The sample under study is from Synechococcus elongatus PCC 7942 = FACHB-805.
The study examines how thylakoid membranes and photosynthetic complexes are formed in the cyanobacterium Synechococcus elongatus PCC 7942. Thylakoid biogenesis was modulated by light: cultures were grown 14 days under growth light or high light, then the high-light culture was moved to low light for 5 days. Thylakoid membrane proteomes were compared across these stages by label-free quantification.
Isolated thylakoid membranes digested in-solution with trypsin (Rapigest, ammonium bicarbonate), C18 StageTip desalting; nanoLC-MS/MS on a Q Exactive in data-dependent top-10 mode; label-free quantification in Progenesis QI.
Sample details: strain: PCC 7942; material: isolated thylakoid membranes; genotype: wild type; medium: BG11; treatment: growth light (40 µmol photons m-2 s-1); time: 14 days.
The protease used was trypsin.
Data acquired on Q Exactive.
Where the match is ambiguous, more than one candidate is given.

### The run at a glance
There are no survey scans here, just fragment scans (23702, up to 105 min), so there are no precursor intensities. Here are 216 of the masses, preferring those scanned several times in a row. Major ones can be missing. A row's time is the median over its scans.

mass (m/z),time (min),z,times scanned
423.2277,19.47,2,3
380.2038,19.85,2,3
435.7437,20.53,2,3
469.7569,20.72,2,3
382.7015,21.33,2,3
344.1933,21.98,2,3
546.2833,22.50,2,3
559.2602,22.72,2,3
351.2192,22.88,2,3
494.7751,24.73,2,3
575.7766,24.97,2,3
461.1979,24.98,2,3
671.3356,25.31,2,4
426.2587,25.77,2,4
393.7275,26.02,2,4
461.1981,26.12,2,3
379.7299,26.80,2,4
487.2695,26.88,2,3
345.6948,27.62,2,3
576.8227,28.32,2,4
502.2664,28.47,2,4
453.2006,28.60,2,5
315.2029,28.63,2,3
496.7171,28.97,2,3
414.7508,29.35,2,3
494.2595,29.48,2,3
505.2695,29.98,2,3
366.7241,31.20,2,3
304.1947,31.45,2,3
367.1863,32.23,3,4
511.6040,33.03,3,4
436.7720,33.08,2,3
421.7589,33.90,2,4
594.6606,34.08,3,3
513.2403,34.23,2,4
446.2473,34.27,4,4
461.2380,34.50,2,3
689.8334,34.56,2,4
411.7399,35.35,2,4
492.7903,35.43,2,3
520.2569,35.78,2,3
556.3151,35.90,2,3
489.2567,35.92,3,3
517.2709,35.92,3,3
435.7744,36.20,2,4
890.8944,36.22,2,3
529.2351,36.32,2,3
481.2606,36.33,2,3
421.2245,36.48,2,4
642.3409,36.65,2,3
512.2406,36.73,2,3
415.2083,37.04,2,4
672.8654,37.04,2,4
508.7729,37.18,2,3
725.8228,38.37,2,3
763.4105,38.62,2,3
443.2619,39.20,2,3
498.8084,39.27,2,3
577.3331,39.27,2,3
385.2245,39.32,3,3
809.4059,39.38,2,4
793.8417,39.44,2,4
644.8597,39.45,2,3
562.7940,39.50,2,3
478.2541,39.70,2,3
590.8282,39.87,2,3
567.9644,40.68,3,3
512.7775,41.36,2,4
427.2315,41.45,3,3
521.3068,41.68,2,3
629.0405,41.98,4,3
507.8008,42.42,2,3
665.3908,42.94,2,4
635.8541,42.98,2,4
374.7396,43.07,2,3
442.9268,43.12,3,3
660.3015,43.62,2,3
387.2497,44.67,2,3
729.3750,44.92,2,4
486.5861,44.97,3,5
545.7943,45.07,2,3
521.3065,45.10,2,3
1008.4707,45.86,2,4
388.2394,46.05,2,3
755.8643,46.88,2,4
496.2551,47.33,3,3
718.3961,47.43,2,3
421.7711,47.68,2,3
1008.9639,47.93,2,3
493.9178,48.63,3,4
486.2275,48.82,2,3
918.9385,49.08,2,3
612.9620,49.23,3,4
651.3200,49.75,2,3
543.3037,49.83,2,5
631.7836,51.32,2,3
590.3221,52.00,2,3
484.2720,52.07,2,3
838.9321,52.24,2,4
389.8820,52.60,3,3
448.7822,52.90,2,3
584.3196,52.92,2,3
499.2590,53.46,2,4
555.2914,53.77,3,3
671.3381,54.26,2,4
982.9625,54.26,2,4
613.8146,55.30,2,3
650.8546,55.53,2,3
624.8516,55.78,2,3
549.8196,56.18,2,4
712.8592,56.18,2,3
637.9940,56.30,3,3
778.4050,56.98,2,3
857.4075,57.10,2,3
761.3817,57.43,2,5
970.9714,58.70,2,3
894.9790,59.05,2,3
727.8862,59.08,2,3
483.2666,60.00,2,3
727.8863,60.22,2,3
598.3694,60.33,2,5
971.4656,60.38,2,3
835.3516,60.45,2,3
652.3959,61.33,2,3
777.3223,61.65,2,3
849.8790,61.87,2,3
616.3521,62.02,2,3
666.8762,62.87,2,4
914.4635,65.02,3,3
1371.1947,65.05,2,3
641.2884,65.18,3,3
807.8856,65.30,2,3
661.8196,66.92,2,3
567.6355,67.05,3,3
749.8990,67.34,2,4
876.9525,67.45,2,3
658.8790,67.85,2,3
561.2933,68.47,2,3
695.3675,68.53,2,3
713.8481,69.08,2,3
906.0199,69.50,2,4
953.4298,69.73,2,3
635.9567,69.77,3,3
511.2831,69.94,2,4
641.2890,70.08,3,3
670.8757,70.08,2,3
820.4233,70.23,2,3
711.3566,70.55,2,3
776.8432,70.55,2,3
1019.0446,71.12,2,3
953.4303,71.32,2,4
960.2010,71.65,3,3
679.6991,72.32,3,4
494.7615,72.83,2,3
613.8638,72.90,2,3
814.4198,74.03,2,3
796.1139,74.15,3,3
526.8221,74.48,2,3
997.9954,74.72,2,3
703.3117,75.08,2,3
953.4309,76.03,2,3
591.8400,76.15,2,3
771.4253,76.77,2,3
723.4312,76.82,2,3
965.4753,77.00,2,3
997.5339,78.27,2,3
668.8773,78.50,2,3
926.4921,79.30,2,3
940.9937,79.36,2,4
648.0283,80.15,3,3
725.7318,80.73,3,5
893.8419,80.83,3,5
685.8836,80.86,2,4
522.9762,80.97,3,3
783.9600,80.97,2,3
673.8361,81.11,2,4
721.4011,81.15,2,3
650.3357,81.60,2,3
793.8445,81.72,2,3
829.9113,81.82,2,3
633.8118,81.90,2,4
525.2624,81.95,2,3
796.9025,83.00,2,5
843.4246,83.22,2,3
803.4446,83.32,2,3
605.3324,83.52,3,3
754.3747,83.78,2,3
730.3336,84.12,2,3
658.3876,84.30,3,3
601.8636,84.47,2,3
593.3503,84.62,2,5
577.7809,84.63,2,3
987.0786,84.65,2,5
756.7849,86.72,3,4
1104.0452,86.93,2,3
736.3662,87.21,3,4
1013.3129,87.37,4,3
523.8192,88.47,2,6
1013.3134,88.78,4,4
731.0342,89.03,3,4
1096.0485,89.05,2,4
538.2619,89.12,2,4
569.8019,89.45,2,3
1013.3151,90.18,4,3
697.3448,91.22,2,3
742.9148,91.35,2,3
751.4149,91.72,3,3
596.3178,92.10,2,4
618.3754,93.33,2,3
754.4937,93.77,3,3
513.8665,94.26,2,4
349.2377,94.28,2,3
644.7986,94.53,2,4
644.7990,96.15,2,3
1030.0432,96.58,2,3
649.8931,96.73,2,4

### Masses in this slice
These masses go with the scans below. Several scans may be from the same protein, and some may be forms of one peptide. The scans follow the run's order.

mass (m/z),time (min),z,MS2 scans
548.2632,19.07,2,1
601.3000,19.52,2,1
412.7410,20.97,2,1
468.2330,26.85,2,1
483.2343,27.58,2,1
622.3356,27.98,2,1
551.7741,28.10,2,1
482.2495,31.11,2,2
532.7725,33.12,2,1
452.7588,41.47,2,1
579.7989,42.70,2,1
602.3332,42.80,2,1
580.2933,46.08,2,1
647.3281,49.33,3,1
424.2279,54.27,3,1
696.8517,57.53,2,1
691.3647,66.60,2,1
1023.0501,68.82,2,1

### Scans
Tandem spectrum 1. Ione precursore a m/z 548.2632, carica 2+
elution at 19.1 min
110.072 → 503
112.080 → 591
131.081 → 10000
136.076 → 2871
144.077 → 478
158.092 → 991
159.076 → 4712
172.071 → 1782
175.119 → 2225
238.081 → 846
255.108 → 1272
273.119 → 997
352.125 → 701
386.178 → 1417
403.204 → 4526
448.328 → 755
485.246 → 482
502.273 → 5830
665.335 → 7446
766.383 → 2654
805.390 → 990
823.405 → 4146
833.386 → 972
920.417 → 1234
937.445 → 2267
Peptide: SANGTYVNNR - confident
Annotation: 131.081 [a2] | 136.076 [imm(Y)] | 144.077 [internal NG-CO] | 158.092 [y1-NH3] | 159.076 [b2] | 172.071 [internal NG] | 175.119 [y1] | 255.108 [b3-H2O] | 273.119 [b3] | 386.178 [y3-NH3] | 403.204 [y3] | 485.246 [y4-NH3] | 502.273 [y4] | 665.335 [y5] | 766.383 [y6] | 805.390 [y7-H2O] | 823.405 [y7] | 920.417 [y8-NH3] | 937.445 [y8]

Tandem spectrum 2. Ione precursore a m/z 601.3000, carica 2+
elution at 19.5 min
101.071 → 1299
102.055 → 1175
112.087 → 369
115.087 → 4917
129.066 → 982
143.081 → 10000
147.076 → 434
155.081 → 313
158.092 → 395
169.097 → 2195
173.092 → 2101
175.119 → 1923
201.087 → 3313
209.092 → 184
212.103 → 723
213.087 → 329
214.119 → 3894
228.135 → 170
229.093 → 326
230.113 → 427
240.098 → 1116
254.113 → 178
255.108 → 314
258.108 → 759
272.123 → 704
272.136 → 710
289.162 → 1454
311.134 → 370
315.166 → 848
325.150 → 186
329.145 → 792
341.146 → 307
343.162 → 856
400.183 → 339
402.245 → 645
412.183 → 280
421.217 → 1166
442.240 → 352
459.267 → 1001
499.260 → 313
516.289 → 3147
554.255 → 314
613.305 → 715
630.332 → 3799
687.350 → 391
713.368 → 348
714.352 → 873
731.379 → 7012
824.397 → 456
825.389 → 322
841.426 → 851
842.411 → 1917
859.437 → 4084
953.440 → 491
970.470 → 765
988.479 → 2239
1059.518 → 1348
Peptide: AAAEQTNGGLNR - confident
Annotation: 101.071 [imm(Q)] | 102.055 [imm(E)] | 112.087 [imm(R-NH3)] | 115.087 [a2] | 143.081 [b2] | 158.092 [y1-NH3] | 173.092 [internal AE-CO] | 175.119 [y1] | 201.087 [internal AE] | 212.103 [internal QT-H2O] | 214.119 [b3] | 228.135 [internal LN] | 229.093 [internal NGG] | 230.113 [internal QT] | 240.098 [internal EQ-H2O] | 254.113 [internal AAE-H2O] | 258.108 [internal EQ] | 272.123 [internal AAE] | 272.136 [y2-NH3] | 289.162 [y2] | 311.134 [internal AEQ-H2O] | 315.166 [a4] | 325.150 [b4-H2O] | 329.145 [internal AEQ] | 343.162 [b4] | 400.183 [internal AAEQ] | 402.245 [y3] | 421.217 [y8-H2O++] | 442.240 [y4-NH3] | 459.267 [y4] | 499.260 [y5-NH3] | 516.289 [y5] | 554.255 [b6-H2O] | 613.305 [y6-NH3] | 630.332 [y6] | 713.368 [y7-H2O] | 714.352 [y7-NH3] | 731.379 [y7] | 841.426 [y8-H2O] | 842.411 [y8-NH3] | 859.437 [y8] | 970.470 [y9-H2O] | 988.479 [y9] | 1059.518 [y10]

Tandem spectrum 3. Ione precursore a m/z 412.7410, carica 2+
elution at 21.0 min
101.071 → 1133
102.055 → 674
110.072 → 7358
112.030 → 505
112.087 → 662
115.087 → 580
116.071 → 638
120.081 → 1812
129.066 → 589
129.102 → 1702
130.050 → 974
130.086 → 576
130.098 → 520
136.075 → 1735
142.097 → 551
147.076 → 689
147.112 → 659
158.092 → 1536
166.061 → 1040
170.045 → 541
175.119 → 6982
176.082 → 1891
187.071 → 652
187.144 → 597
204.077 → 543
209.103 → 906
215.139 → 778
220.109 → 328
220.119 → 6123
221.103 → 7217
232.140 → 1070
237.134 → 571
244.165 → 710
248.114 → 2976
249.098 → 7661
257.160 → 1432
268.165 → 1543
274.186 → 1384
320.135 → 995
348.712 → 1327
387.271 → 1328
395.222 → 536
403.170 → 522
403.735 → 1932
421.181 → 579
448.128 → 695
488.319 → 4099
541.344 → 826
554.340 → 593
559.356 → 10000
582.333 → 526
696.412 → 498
Peptide: QHATLVR - confident
Annotation: 101.071 [a1] | 110.072 [imm(H)] | 112.087 [imm(R-NH3)] | 158.092 [y1-NH3] | 175.119 [y1] | 187.144 [internal TL-CO] | 209.103 [internal HA] | 215.139 [internal TL] | 248.114 [b2-H2O] | 249.098 [b2-NH3] | 257.160 [y2-NH3] | 274.186 [y2] | 320.135 [b3-NH3] | 348.712 [y6++] | 387.271 [y3] | 403.735 [prec-H2O++] | 421.181 [b4-NH3] | 488.319 [y4] | 541.344 [y5-H2O] | 559.356 [y5] | 696.412 [y6]

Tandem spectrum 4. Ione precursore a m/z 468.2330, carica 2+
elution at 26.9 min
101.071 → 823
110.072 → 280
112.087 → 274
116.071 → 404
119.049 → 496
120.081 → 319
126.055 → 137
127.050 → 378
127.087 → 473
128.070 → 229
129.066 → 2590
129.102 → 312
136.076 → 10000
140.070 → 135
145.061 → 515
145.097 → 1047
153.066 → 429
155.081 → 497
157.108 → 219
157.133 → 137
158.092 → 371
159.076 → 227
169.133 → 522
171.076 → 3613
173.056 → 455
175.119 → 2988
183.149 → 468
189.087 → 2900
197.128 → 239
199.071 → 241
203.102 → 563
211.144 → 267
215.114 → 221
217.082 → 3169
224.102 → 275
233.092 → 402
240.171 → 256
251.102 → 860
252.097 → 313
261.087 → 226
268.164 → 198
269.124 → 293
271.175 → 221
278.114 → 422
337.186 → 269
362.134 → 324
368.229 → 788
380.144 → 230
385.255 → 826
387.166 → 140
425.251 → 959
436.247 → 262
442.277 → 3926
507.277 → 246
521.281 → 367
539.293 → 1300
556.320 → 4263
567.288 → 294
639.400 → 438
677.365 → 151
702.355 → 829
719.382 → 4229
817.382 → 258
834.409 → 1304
Peptide: TDYNGPIR - confident
Annotation: 112.087 [imm(R-NH3)] | 127.087 [internal GP-CO] | 136.076 [imm(Y)] | 155.081 [internal GP] | 157.108 [y1-H2O] | 158.092 [y1-NH3] | 175.119 [y1] | 183.149 [internal PI-CO] | 189.087 [a2] | 199.071 [b2-H2O] | 211.144 [internal PI] | 217.082 [b2] | 268.164 [internal GPI] | 269.124 [internal NGP] | 271.175 [y2-NH3] | 278.114 [internal YN] | 362.134 [b3-H2O] | 368.229 [y3-NH3] | 380.144 [b3] | 385.255 [y3] | 425.251 [y4-NH3] | 442.277 [y4] | 539.293 [y5-NH3] | 556.320 [y5] | 702.355 [y6-NH3] | 719.382 [y6] | 817.382 [y7-NH3] | 834.409 [y7]

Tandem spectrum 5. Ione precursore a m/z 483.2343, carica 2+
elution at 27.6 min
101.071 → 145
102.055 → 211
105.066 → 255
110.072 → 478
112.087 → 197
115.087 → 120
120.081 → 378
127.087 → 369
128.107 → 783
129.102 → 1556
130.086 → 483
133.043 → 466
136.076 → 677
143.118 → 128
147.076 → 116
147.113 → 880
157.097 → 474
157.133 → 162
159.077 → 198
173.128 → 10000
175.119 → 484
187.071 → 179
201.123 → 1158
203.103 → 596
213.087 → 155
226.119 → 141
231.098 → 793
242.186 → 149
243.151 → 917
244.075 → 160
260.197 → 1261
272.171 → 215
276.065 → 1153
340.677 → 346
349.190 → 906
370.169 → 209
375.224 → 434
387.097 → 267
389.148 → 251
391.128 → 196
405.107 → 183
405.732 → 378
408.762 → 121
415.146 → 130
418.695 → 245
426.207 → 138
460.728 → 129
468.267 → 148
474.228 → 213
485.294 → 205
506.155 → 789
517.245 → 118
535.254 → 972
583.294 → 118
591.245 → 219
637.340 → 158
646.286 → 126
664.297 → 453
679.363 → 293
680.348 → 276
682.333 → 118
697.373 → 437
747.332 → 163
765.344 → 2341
Peptide: SITEC(+57.02)DLK - confident
Annotation: 102.055 [imm(E)] | 129.102 [y1-H2O] | 130.086 [y1-NH3] | 133.043 [imm(C(cam))] | 147.113 [y1] | 173.128 [a2] | 201.123 [b2] | 203.103 [internal TE-CO] | 213.087 [internal TE-H2O] | 231.098 [internal TE] | 242.186 [y2-H2O] | 260.197 [y2] | 276.065 [internal C(+57.02)D] | 375.224 [y3] | 387.097 [internal EC(+57.02)D-H2O] | 389.148 [internal C(+57.02)DL] | 391.128 [internal TEC(+57.02)] | 405.107 [internal EC(+57.02)D] | 474.228 [prec-H2O++] | 506.155 [internal TEC(+57.02)D] | 517.245 [y4-H2O] | 535.254 [y4] | 591.245 [b5] | 646.286 [y5-H2O] | 664.297 [y5] | 747.332 [y6-H2O] | 765.344 [y6]

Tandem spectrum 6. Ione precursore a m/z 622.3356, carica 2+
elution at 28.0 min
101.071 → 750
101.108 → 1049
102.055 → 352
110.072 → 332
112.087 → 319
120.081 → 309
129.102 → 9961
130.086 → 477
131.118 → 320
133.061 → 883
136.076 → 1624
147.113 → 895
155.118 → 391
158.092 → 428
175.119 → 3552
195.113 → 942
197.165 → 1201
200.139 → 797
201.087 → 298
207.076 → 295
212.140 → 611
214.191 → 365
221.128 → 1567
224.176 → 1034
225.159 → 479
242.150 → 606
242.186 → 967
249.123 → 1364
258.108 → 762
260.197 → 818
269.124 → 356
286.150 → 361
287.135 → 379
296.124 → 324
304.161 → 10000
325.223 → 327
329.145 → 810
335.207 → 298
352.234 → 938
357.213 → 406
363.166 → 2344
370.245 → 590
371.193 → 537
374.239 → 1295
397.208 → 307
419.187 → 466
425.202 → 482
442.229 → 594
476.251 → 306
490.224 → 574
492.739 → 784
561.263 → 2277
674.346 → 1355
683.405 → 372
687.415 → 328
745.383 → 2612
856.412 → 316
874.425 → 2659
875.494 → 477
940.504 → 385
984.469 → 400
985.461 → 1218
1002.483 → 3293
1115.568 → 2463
Peptide: KLQEAIAADER - confident
Annotation: 101.071 [imm(Q)] | 101.108 [a1] | 102.055 [imm(E)] | 112.087 [imm(R-NH3)] | 158.092 [y1-NH3] | 175.119 [y1] | 201.087 [internal EA] | 214.191 [a2] | 224.176 [b2-H2O] | 225.159 [b2-NH3] | 242.150 [internal LQ] | 242.186 [b2] | 258.108 [internal QE] | 286.150 [y2-H2O] | 287.135 [y2-NH3] | 304.161 [y2] | 329.145 [internal QEA] | 352.234 [b3-H2O] | 370.245 [b3] | 371.193 [internal LQE] | 419.187 [y3] | 442.229 [internal LQEA] | 490.224 [y4] | 492.739 [y9-H2O++] | 561.263 [y5] | 674.346 [y6] | 683.405 [b6] | 745.383 [y7] | 856.412 [y8-H2O] | 874.425 [y8] | 940.504 [b9] | 984.469 [y9-H2O] | 985.461 [y9-NH3] | 1002.483 [y9] | 1115.568 [y10]

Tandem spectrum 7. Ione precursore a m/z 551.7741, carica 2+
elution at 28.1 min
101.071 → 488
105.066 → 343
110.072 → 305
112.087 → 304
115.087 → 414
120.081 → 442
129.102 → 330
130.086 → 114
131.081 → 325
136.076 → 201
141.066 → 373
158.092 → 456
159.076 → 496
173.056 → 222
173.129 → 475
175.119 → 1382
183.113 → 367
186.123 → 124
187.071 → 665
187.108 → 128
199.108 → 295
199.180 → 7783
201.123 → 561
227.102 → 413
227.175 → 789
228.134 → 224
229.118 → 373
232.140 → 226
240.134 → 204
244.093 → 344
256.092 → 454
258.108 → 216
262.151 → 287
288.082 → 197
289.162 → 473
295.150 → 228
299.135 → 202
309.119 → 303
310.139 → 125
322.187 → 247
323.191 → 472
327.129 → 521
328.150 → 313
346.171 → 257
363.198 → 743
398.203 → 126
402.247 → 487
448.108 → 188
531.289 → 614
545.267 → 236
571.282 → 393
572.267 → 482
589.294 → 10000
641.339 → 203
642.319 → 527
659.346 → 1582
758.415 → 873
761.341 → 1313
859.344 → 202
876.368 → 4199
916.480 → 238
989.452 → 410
Peptide: LIDGDPETSR - confident
Annotation: 112.087 [imm(R-NH3)] | 158.092 [y1-NH3] | 173.056 [internal DG] | 175.119 [y1] | 199.108 [internal PE-CO] | 199.180 [a2] | 201.123 [internal ID-CO] | 227.102 [internal PE] | 227.175 [b2] | 229.118 [internal ID] | 262.151 [y2] | 288.082 [internal DGD] | 295.150 [y5++] | 310.139 [internal PET-H2O] | 328.150 [internal PET] | 346.171 [y3-NH3] | 363.198 [y3] | 571.282 [y5-H2O] | 572.267 [y5-NH3] | 589.294 [y5] | 761.341 [y7] | 859.344 [y8-NH3] | 876.368 [y8] | 989.452 [y9]

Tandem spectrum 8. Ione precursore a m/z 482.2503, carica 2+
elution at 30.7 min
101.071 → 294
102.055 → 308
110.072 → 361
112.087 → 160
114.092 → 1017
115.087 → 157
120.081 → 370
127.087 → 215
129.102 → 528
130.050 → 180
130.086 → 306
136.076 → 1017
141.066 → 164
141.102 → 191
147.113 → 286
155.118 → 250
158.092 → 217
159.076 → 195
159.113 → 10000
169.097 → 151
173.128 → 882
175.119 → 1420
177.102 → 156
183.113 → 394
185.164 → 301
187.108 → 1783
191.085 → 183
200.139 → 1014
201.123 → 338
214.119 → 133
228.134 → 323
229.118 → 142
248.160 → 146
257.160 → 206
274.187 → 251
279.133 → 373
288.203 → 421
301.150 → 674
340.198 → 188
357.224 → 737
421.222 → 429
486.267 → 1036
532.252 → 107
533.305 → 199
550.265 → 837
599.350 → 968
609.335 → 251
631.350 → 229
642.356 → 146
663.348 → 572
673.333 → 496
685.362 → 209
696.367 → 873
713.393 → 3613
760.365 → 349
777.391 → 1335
Peptide: SVNLEM(+15.99)VR - confident
Annotation: 102.055 [imm(E)] | 112.087 [imm(R-NH3)] | 158.092 [y1-NH3] | 159.113 [a2] | 169.097 [b2-H2O] | 175.119 [y1] | 187.108 [b2] | 200.139 [internal NL-CO] | 214.119 [internal VN] | 228.134 [internal NL] | 257.160 [y2-NH3] | 274.187 [y2] | 301.150 [b3] | 357.224 [y3-CH4SO] | 421.222 [y3] | 486.267 [y4-CH4SO] | 532.252 [y4-H2O] | 550.265 [y4] | 599.350 [y5-CH4SO] | 663.348 [y5] | 713.393 [y6-CH4SO] | 760.365 [y6-NH3] | 777.391 [y6]

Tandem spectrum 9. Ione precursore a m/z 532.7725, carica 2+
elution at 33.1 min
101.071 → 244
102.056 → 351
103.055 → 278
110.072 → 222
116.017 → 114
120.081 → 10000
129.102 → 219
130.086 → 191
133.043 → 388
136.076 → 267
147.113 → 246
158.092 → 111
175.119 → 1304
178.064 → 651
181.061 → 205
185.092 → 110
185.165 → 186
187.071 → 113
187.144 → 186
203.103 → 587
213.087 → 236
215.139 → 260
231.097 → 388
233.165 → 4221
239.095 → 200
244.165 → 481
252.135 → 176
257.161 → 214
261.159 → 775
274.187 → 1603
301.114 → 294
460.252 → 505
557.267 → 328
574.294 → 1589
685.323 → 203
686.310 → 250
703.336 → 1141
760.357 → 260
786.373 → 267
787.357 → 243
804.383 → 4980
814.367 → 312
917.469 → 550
Peptide: FLTENGEVR - confident
Annotation: 102.056 [imm(E)] | 120.081 [imm(F)] | 158.092 [y1-NH3] | 175.119 [y1] | 187.071 [internal GE] | 187.144 [internal LT-CO] | 203.103 [internal TE-CO] | 213.087 [internal TE-H2O] | 215.139 [internal LT] | 231.097 [internal TE] | 233.165 [a2] | 257.161 [y2-NH3] | 261.159 [b2] | 274.187 [y2] | 301.114 [internal ENG] | 460.252 [y4] | 557.267 [y5-NH3] | 574.294 [y5] | 685.323 [y6-H2O] | 686.310 [y6-NH3] | 703.336 [y6] | 786.373 [y7-H2O] | 787.357 [y7-NH3] | 804.383 [y7] | 917.469 [y8]

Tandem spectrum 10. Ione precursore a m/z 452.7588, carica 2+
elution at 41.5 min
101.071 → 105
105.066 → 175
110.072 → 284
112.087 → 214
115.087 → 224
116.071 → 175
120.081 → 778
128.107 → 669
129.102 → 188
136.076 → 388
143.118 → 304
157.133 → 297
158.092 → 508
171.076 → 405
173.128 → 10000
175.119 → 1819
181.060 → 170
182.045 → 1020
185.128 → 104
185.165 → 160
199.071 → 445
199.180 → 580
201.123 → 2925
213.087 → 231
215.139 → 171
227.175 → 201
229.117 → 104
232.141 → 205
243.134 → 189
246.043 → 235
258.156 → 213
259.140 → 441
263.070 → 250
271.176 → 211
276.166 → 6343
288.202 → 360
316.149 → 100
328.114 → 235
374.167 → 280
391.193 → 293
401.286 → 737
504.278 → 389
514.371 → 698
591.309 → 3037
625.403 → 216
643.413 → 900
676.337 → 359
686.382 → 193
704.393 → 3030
Peptide: SIISLDTR - confident
Annotation: 112.087 [imm(R-NH3)] | 158.092 [y1-NH3] | 173.128 [a2] | 175.119 [y1] | 199.180 [internal II-CO] | 201.123 [b2] | 227.175 [internal II] | 229.117 [internal LD] | 258.156 [y2-H2O] | 259.140 [y2-NH3] | 276.166 [y2] | 316.149 [internal SLD] | 374.167 [y3-NH3] | 391.193 [y3] | 504.278 [y4] | 591.309 [y5] | 686.382 [y6-H2O] | 704.393 [y6]

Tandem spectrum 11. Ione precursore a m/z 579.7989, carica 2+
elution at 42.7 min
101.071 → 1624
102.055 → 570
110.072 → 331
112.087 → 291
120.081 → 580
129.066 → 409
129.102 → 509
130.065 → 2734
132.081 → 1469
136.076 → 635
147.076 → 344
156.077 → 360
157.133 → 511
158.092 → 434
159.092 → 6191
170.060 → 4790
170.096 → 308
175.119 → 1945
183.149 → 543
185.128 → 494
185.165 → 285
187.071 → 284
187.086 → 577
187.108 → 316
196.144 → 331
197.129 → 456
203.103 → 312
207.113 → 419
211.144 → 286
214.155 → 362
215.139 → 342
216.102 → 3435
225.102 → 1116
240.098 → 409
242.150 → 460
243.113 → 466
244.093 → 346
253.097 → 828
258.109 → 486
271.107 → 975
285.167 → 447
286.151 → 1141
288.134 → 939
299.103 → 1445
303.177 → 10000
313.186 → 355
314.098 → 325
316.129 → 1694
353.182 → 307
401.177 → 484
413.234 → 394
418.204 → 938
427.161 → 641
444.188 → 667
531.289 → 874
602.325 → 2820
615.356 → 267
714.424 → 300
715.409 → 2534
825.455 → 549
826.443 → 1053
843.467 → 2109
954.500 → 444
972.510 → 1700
Peptide: WEQLAIDQR - confident
Annotation: 101.071 [imm(Q)] | 102.055 [imm(E)] | 112.087 [imm(R-NH3)] | 157.133 [internal LA-CO] | 158.092 [y1-NH3] | 159.092 [imm(W)] | 175.119 [y1] | 185.128 [internal LA] | 214.155 [internal QL-CO] | 240.098 [internal EQ-H2O] | 242.150 [internal QL] | 244.093 [internal DQ] | 258.109 [internal EQ] | 285.167 [y2-H2O] | 286.151 [y2-NH3] | 288.134 [a2] | 303.177 [y2] | 313.186 [internal QLA] | 316.129 [b2] | 401.177 [y3-NH3] | 413.234 [y7-H2O++] | 418.204 [y3] | 427.161 [b3-NH3] | 444.188 [b3] | 531.289 [y4] | 602.325 [y5] | 715.409 [y6] | 825.455 [y7-H2O] | 826.443 [y7-NH3] | 843.467 [y7] | 954.500 [y8-H2O] | 972.510 [y8]

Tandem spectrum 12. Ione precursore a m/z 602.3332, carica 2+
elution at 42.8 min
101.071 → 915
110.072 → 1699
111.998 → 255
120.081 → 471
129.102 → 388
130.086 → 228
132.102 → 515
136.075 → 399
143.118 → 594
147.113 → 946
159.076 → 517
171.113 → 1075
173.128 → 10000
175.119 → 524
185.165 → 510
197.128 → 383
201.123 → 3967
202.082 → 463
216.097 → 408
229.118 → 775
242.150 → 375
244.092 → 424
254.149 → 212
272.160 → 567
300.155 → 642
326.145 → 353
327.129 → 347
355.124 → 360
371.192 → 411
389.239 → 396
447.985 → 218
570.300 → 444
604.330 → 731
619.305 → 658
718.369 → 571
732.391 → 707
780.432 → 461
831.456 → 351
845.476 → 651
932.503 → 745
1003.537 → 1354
Peptide: SLASLQNTLEK - confident
Annotation: 101.071 [imm(Q)] | 129.102 [y1-H2O] | 130.086 [y1-NH3] | 147.113 [y1] | 159.076 [internal AS] | 173.128 [a2] | 201.123 [b2] | 216.097 [internal NT] | 242.150 [internal LQ] | 254.149 [b3-H2O] | 272.160 [b3] | 389.239 [y3] | 604.330 [y5] | 732.391 [y6] | 845.476 [y7] | 932.503 [y8] | 1003.537 [y9]

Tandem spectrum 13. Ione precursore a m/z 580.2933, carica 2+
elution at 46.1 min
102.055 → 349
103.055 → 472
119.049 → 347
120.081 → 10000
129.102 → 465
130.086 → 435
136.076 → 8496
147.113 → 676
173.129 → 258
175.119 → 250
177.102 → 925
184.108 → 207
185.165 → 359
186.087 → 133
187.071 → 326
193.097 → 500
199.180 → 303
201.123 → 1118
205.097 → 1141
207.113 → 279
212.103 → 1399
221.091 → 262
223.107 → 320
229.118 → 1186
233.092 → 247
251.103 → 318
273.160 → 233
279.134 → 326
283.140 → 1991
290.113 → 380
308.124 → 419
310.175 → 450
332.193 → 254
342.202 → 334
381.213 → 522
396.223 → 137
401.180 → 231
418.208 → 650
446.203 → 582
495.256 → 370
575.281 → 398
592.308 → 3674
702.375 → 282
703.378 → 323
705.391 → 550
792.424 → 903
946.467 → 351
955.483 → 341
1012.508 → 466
Peptide: FGYSLPNAYK - confident
Annotation: 120.081 [imm(F)] | 129.102 [y1-H2O] | 130.086 [y1-NH3] | 136.076 [imm(Y)] | 147.113 [y1] | 173.129 [internal SL-CO] | 177.102 [a2] | 184.108 [internal PN-CO] | 186.087 [internal NA] | 193.097 [internal GY-CO] | 201.123 [internal SL] | 205.097 [b2] | 212.103 [internal PN] | 221.091 [internal GY] | 223.107 [internal YS-CO] | 233.092 [internal YS-H2O] | 251.103 [internal YS] | 283.140 [internal PNA] | 290.113 [internal GYS-H2O] | 308.124 [internal GYS] | 310.175 [y2] | 381.213 [y3] | 396.223 [internal LPNA] | 446.203 [internal PNAY] | 495.256 [y4] | 575.281 [y5-NH3] | 592.308 [y5] | 705.391 [y6] | 792.424 [y7] | 955.483 [y8] | 1012.508 [y9]

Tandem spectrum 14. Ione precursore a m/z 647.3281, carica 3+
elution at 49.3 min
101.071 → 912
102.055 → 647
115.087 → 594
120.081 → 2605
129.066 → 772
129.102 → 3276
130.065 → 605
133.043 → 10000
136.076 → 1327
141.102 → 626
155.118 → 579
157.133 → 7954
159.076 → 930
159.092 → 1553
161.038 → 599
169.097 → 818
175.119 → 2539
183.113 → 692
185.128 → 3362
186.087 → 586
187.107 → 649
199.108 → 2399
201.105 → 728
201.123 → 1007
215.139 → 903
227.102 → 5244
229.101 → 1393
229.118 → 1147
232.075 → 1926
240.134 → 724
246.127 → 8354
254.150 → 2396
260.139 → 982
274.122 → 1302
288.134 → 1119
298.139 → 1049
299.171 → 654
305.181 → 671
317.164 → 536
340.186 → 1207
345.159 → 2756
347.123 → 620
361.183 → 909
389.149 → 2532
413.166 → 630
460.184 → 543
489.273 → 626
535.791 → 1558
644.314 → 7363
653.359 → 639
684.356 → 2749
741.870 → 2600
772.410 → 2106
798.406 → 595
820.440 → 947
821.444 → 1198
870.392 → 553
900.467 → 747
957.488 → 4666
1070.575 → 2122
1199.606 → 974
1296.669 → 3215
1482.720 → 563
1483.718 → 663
Peptide: LAC(+57.02)IDAPELGQKPWGER - confident
Annotation: 101.071 [imm(Q)] | 102.055 [imm(E)] | 133.043 [imm(C(cam))] | 141.102 [internal AP-CO] | 157.133 [a2] | 159.092 [imm(W)] | 169.097 [internal AP] | 175.119 [y1] | 185.128 [b2] | 186.087 [internal GQ] | 199.108 [internal PE-CO] | 201.123 [internal ID-CO] | 227.102 [internal PE] | 229.118 [internal ID] | 232.075 [internal AC(+57.02)] | 246.127 [internal C(+57.02)I-CO] | 274.122 [internal C(+57.02)I] | 298.139 [internal APE] | 299.171 [internal LGQ] | 317.164 [a3] | 340.186 [internal PEL] | 345.159 [b3] | 361.183 [y3] | 389.149 [internal C(+57.02)ID] | 413.166 [internal DAPE] | 460.184 [internal AC(+57.02)ID] | 535.791 [y9++] | 653.359 [internal PELGQK] | 684.356 [y12++] | 741.870 [y13++] | 772.410 [y6] | 798.406 [y14++] | 900.467 [y7] | 957.488 [y8] | 1070.575 [y9] | 1199.606 [y10] | 1296.669 [b12] | 1482.720 [y13] | 1483.718 [y13 iso1]

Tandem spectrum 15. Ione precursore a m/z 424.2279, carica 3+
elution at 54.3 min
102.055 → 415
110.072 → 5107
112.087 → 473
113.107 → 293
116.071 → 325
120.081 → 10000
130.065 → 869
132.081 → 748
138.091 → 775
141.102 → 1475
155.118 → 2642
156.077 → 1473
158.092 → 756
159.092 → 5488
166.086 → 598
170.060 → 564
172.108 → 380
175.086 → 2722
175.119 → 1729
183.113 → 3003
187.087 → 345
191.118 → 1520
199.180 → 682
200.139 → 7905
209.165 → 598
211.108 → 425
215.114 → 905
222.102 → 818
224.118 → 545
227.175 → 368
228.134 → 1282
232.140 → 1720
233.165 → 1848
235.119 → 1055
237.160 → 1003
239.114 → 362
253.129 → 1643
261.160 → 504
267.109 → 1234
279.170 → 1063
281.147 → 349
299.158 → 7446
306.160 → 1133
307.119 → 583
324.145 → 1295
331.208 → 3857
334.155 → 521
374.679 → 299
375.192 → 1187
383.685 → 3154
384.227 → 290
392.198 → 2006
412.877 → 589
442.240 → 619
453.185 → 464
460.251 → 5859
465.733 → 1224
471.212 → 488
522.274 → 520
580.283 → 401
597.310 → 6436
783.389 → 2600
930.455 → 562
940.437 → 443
Peptide: NLLFWHEVGR - confident
Annotation: 102.055 [imm(E)] | 110.072 [imm(H)] | 112.087 [imm(R-NH3)] | 120.081 [imm(F)] | 158.092 [y1-NH3] | 159.092 [imm(W)] | 175.119 [y1] | 199.180 [internal LL-CO] | 200.139 [a2] | 211.108 [b2-NH3] | 215.114 [y2-NH3] | 227.175 [internal LL] | 228.134 [b2] | 232.140 [y2] | 233.165 [internal LF-CO] | 239.114 [internal HE-CO] | 261.160 [internal LF] | 267.109 [internal HE] | 299.158 [y5++] | 306.160 [internal FW-CO] | 324.145 [internal WH] | 331.208 [y3] | 334.155 [internal FW] | 383.685 [y6-NH3++] | 392.198 [y6++] | 442.240 [y4-H2O] | 453.185 [internal WHE] | 460.251 [y4] | 465.733 [y7++] | 471.212 [internal FWH] | 522.274 [y8++] | 580.283 [y5-NH3] | 597.310 [y5] | 783.389 [y6] | 930.455 [y7]

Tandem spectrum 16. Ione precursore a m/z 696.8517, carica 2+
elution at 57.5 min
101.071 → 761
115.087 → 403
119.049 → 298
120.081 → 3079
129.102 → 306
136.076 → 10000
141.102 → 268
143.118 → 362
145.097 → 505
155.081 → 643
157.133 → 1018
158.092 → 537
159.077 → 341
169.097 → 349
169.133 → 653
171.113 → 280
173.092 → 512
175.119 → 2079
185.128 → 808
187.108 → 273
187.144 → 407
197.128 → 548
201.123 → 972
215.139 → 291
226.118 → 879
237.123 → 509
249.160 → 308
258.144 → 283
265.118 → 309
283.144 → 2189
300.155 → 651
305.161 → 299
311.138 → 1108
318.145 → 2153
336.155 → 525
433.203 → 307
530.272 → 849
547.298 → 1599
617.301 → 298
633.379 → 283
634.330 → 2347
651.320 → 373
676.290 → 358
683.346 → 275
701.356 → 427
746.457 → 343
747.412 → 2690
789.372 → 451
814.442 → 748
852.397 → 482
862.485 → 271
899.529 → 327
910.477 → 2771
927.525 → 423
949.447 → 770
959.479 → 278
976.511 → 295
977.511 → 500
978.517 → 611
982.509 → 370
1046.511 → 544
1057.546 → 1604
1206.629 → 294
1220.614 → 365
Peptide: ATYFYLSPQFR - confident
Annotation: 101.071 [imm(Q)] | 120.081 [imm(F)] | 136.076 [imm(Y)] | 145.097 [a2] | 155.081 [b2-H2O] | 158.092 [y1-NH3] | 173.092 [b2] | 175.119 [y1] | 201.123 [internal LS] | 226.118 [internal PQ] | 237.123 [internal TY-CO] | 265.118 [internal TY] | 283.144 [internal YF-CO] | 305.161 [y2-NH3] | 311.138 [internal YF] | 318.145 [b3-H2O] | 336.155 [b3] | 530.272 [y4-NH3] | 547.298 [y4] | 617.301 [y5-NH3] | 634.330 [y5] | 747.412 [y6] | 910.477 [y7] | 1057.546 [y8] | 1220.614 [y9]

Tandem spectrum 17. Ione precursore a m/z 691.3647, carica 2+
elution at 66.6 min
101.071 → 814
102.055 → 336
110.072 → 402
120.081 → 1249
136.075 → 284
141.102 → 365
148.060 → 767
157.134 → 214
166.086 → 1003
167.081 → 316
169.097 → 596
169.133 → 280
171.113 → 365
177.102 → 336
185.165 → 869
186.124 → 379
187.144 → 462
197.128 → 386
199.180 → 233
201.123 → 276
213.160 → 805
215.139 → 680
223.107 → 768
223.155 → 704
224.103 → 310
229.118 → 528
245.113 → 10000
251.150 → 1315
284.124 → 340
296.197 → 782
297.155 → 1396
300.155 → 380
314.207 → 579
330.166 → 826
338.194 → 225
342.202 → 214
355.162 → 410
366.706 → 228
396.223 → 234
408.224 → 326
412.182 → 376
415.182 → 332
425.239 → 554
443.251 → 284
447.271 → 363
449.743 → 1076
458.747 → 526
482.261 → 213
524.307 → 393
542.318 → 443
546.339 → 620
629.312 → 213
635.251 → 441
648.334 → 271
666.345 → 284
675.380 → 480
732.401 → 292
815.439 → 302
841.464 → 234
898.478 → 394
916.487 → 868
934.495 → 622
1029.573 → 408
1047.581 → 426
Peptide: VLTLDLADPAQPE - confident
Annotation: 101.071 [imm(Q)] | 102.055 [imm(E)] | 148.060 [y1] | 185.165 [a2] | 213.160 [b2] | 245.113 [y2] | 284.124 [internal ADP] | 296.197 [b3-H2O] | 297.155 [internal PAQ] | 300.155 [internal DLA] | 314.207 [b3] | 330.166 [internal TLD] | 342.202 [internal LDL] | 355.162 [y3-H2O] | 412.182 [internal DPAQ] | 415.182 [internal DLAD] | 443.251 [internal LTLD] | 524.307 [b5-H2O] | 542.318 [b5] | 841.464 [b8]

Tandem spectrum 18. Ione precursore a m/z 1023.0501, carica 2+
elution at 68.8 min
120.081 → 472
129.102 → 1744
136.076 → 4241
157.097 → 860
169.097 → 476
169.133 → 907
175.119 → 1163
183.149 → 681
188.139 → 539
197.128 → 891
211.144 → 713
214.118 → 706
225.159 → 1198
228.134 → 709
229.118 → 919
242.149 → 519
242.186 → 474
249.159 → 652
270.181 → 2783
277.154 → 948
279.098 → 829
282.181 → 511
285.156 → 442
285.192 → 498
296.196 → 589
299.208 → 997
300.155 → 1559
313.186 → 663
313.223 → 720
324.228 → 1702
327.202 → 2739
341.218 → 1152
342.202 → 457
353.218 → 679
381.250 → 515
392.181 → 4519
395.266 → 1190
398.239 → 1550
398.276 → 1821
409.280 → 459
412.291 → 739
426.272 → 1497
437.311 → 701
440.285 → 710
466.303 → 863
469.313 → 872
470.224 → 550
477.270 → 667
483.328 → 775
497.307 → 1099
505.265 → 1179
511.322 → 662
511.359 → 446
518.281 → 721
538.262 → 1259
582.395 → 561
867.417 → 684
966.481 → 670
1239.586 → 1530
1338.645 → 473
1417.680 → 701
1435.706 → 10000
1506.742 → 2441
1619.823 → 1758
Peptide: GVLGVLAPVGSEVTVESFER - confident
Annotation: 120.081 [imm(F)] | 129.102 [a2] | 157.097 [b2] | 169.097 [internal AP] | 169.133 [internal PV-CO] | 175.119 [y1] | 197.128 [internal PV] | 229.118 [internal EV] | 242.186 [a3] | 270.181 [b3] | 282.181 [internal LAP] | 299.208 [a4] | 327.202 [b4] | 341.218 [internal GVLA] | 381.250 [internal VLAP] | 398.276 [a5] | 426.272 [b5] | 470.224 [internal PVGSE] | 538.262 [y4] | 867.417 [y7] | 966.481 [y8] | 1239.586 [y11] | 1338.645 [y12] | 1435.706 [y13] | 1506.742 [y14] | 1619.823 [y15]

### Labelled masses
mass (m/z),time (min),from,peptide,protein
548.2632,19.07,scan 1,SANGTYVNNR,FHA domain containing protein (Q31QS2)
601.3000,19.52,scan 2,AAAEQTNGGLNR,Uncharacterized protein (Q31MR3)
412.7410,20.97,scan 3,QHATLVR,FHA domain containing protein (Q31QS2)
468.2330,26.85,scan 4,TDYNGPIR,Uncharacterized protein (Q31MR3)
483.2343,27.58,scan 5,SITEC(+57.02)DLK,FHA domain containing protein (Q31QS2)
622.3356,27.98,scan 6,KLQEAIAADER,DUF3318 domain-containing protein (Q31QC7)
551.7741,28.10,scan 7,LIDGDPETSR,FHA domain containing protein (Q31QS2)
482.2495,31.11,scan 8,SVNLEM(+15.99)VR,Nuclease (SNase-like) (Q31L95)
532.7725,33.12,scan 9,FLTENGEVR,FHA domain containing protein (Q31QS2)
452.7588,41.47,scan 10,SIISLDTR,FHA domain containing protein (Q31QS2)
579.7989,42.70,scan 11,WEQLAIDQR,DUF3318 domain-containing protein (Q31QC7)
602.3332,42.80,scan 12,SLASLQNTLEK,FHA domain containing protein (Q31QS2)
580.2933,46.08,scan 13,FGYSLPNAYK,DUF3318 domain-containing protein (Q31QC7)
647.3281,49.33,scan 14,LAC(+57.02)IDAPELGQKPWGER,Nuclease (SNase-like) (Q31L95)
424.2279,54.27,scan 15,NLLFWHEVGR,DUF3318 domain-containing protein (Q31QC7)
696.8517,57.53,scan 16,ATYFYLSPQFR,FHA domain containing protein (Q31QS2)
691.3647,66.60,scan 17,VLTLDLADPAQPE,FHA domain containing protein (Q31QS2)
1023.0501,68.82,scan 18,GVLGVLAPVGSEVTVESFER,Nuclease (SNase-like) (Q31L95)

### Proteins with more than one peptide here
- Scans 1, 3, 5, 7, 9, 10, 12, 16 and 17: 9 peptides of FHA domain containing protein (Synpcc7942_0565, Q31QS2). These scans cover residues 2-9, 65-88, 129-144, 147-156, 158-175 and 188-198 of its 220 residues.
- Scans 2 and 4: 2 peptides of Uncharacterized protein (Synpcc7942_1626, Q31MR3). These scans cover residues 61-72 and 130-137 of its 160 residues.
- Scans 6, 11, 13 and 15: 4 peptides of DUF3318 domain-containing protein (Synpcc7942_0710, Q31QC7). These scans cover residues 70-88, 146-156 and 164-173 of its 231 residues.
- Scans 8, 14 and 18: 3 peptides of Nuclease (SNase-like) (Synpcc7942_2144, Q31L95). These scans cover residues 50-66, 69-88 and 104-111 of its 162 residues.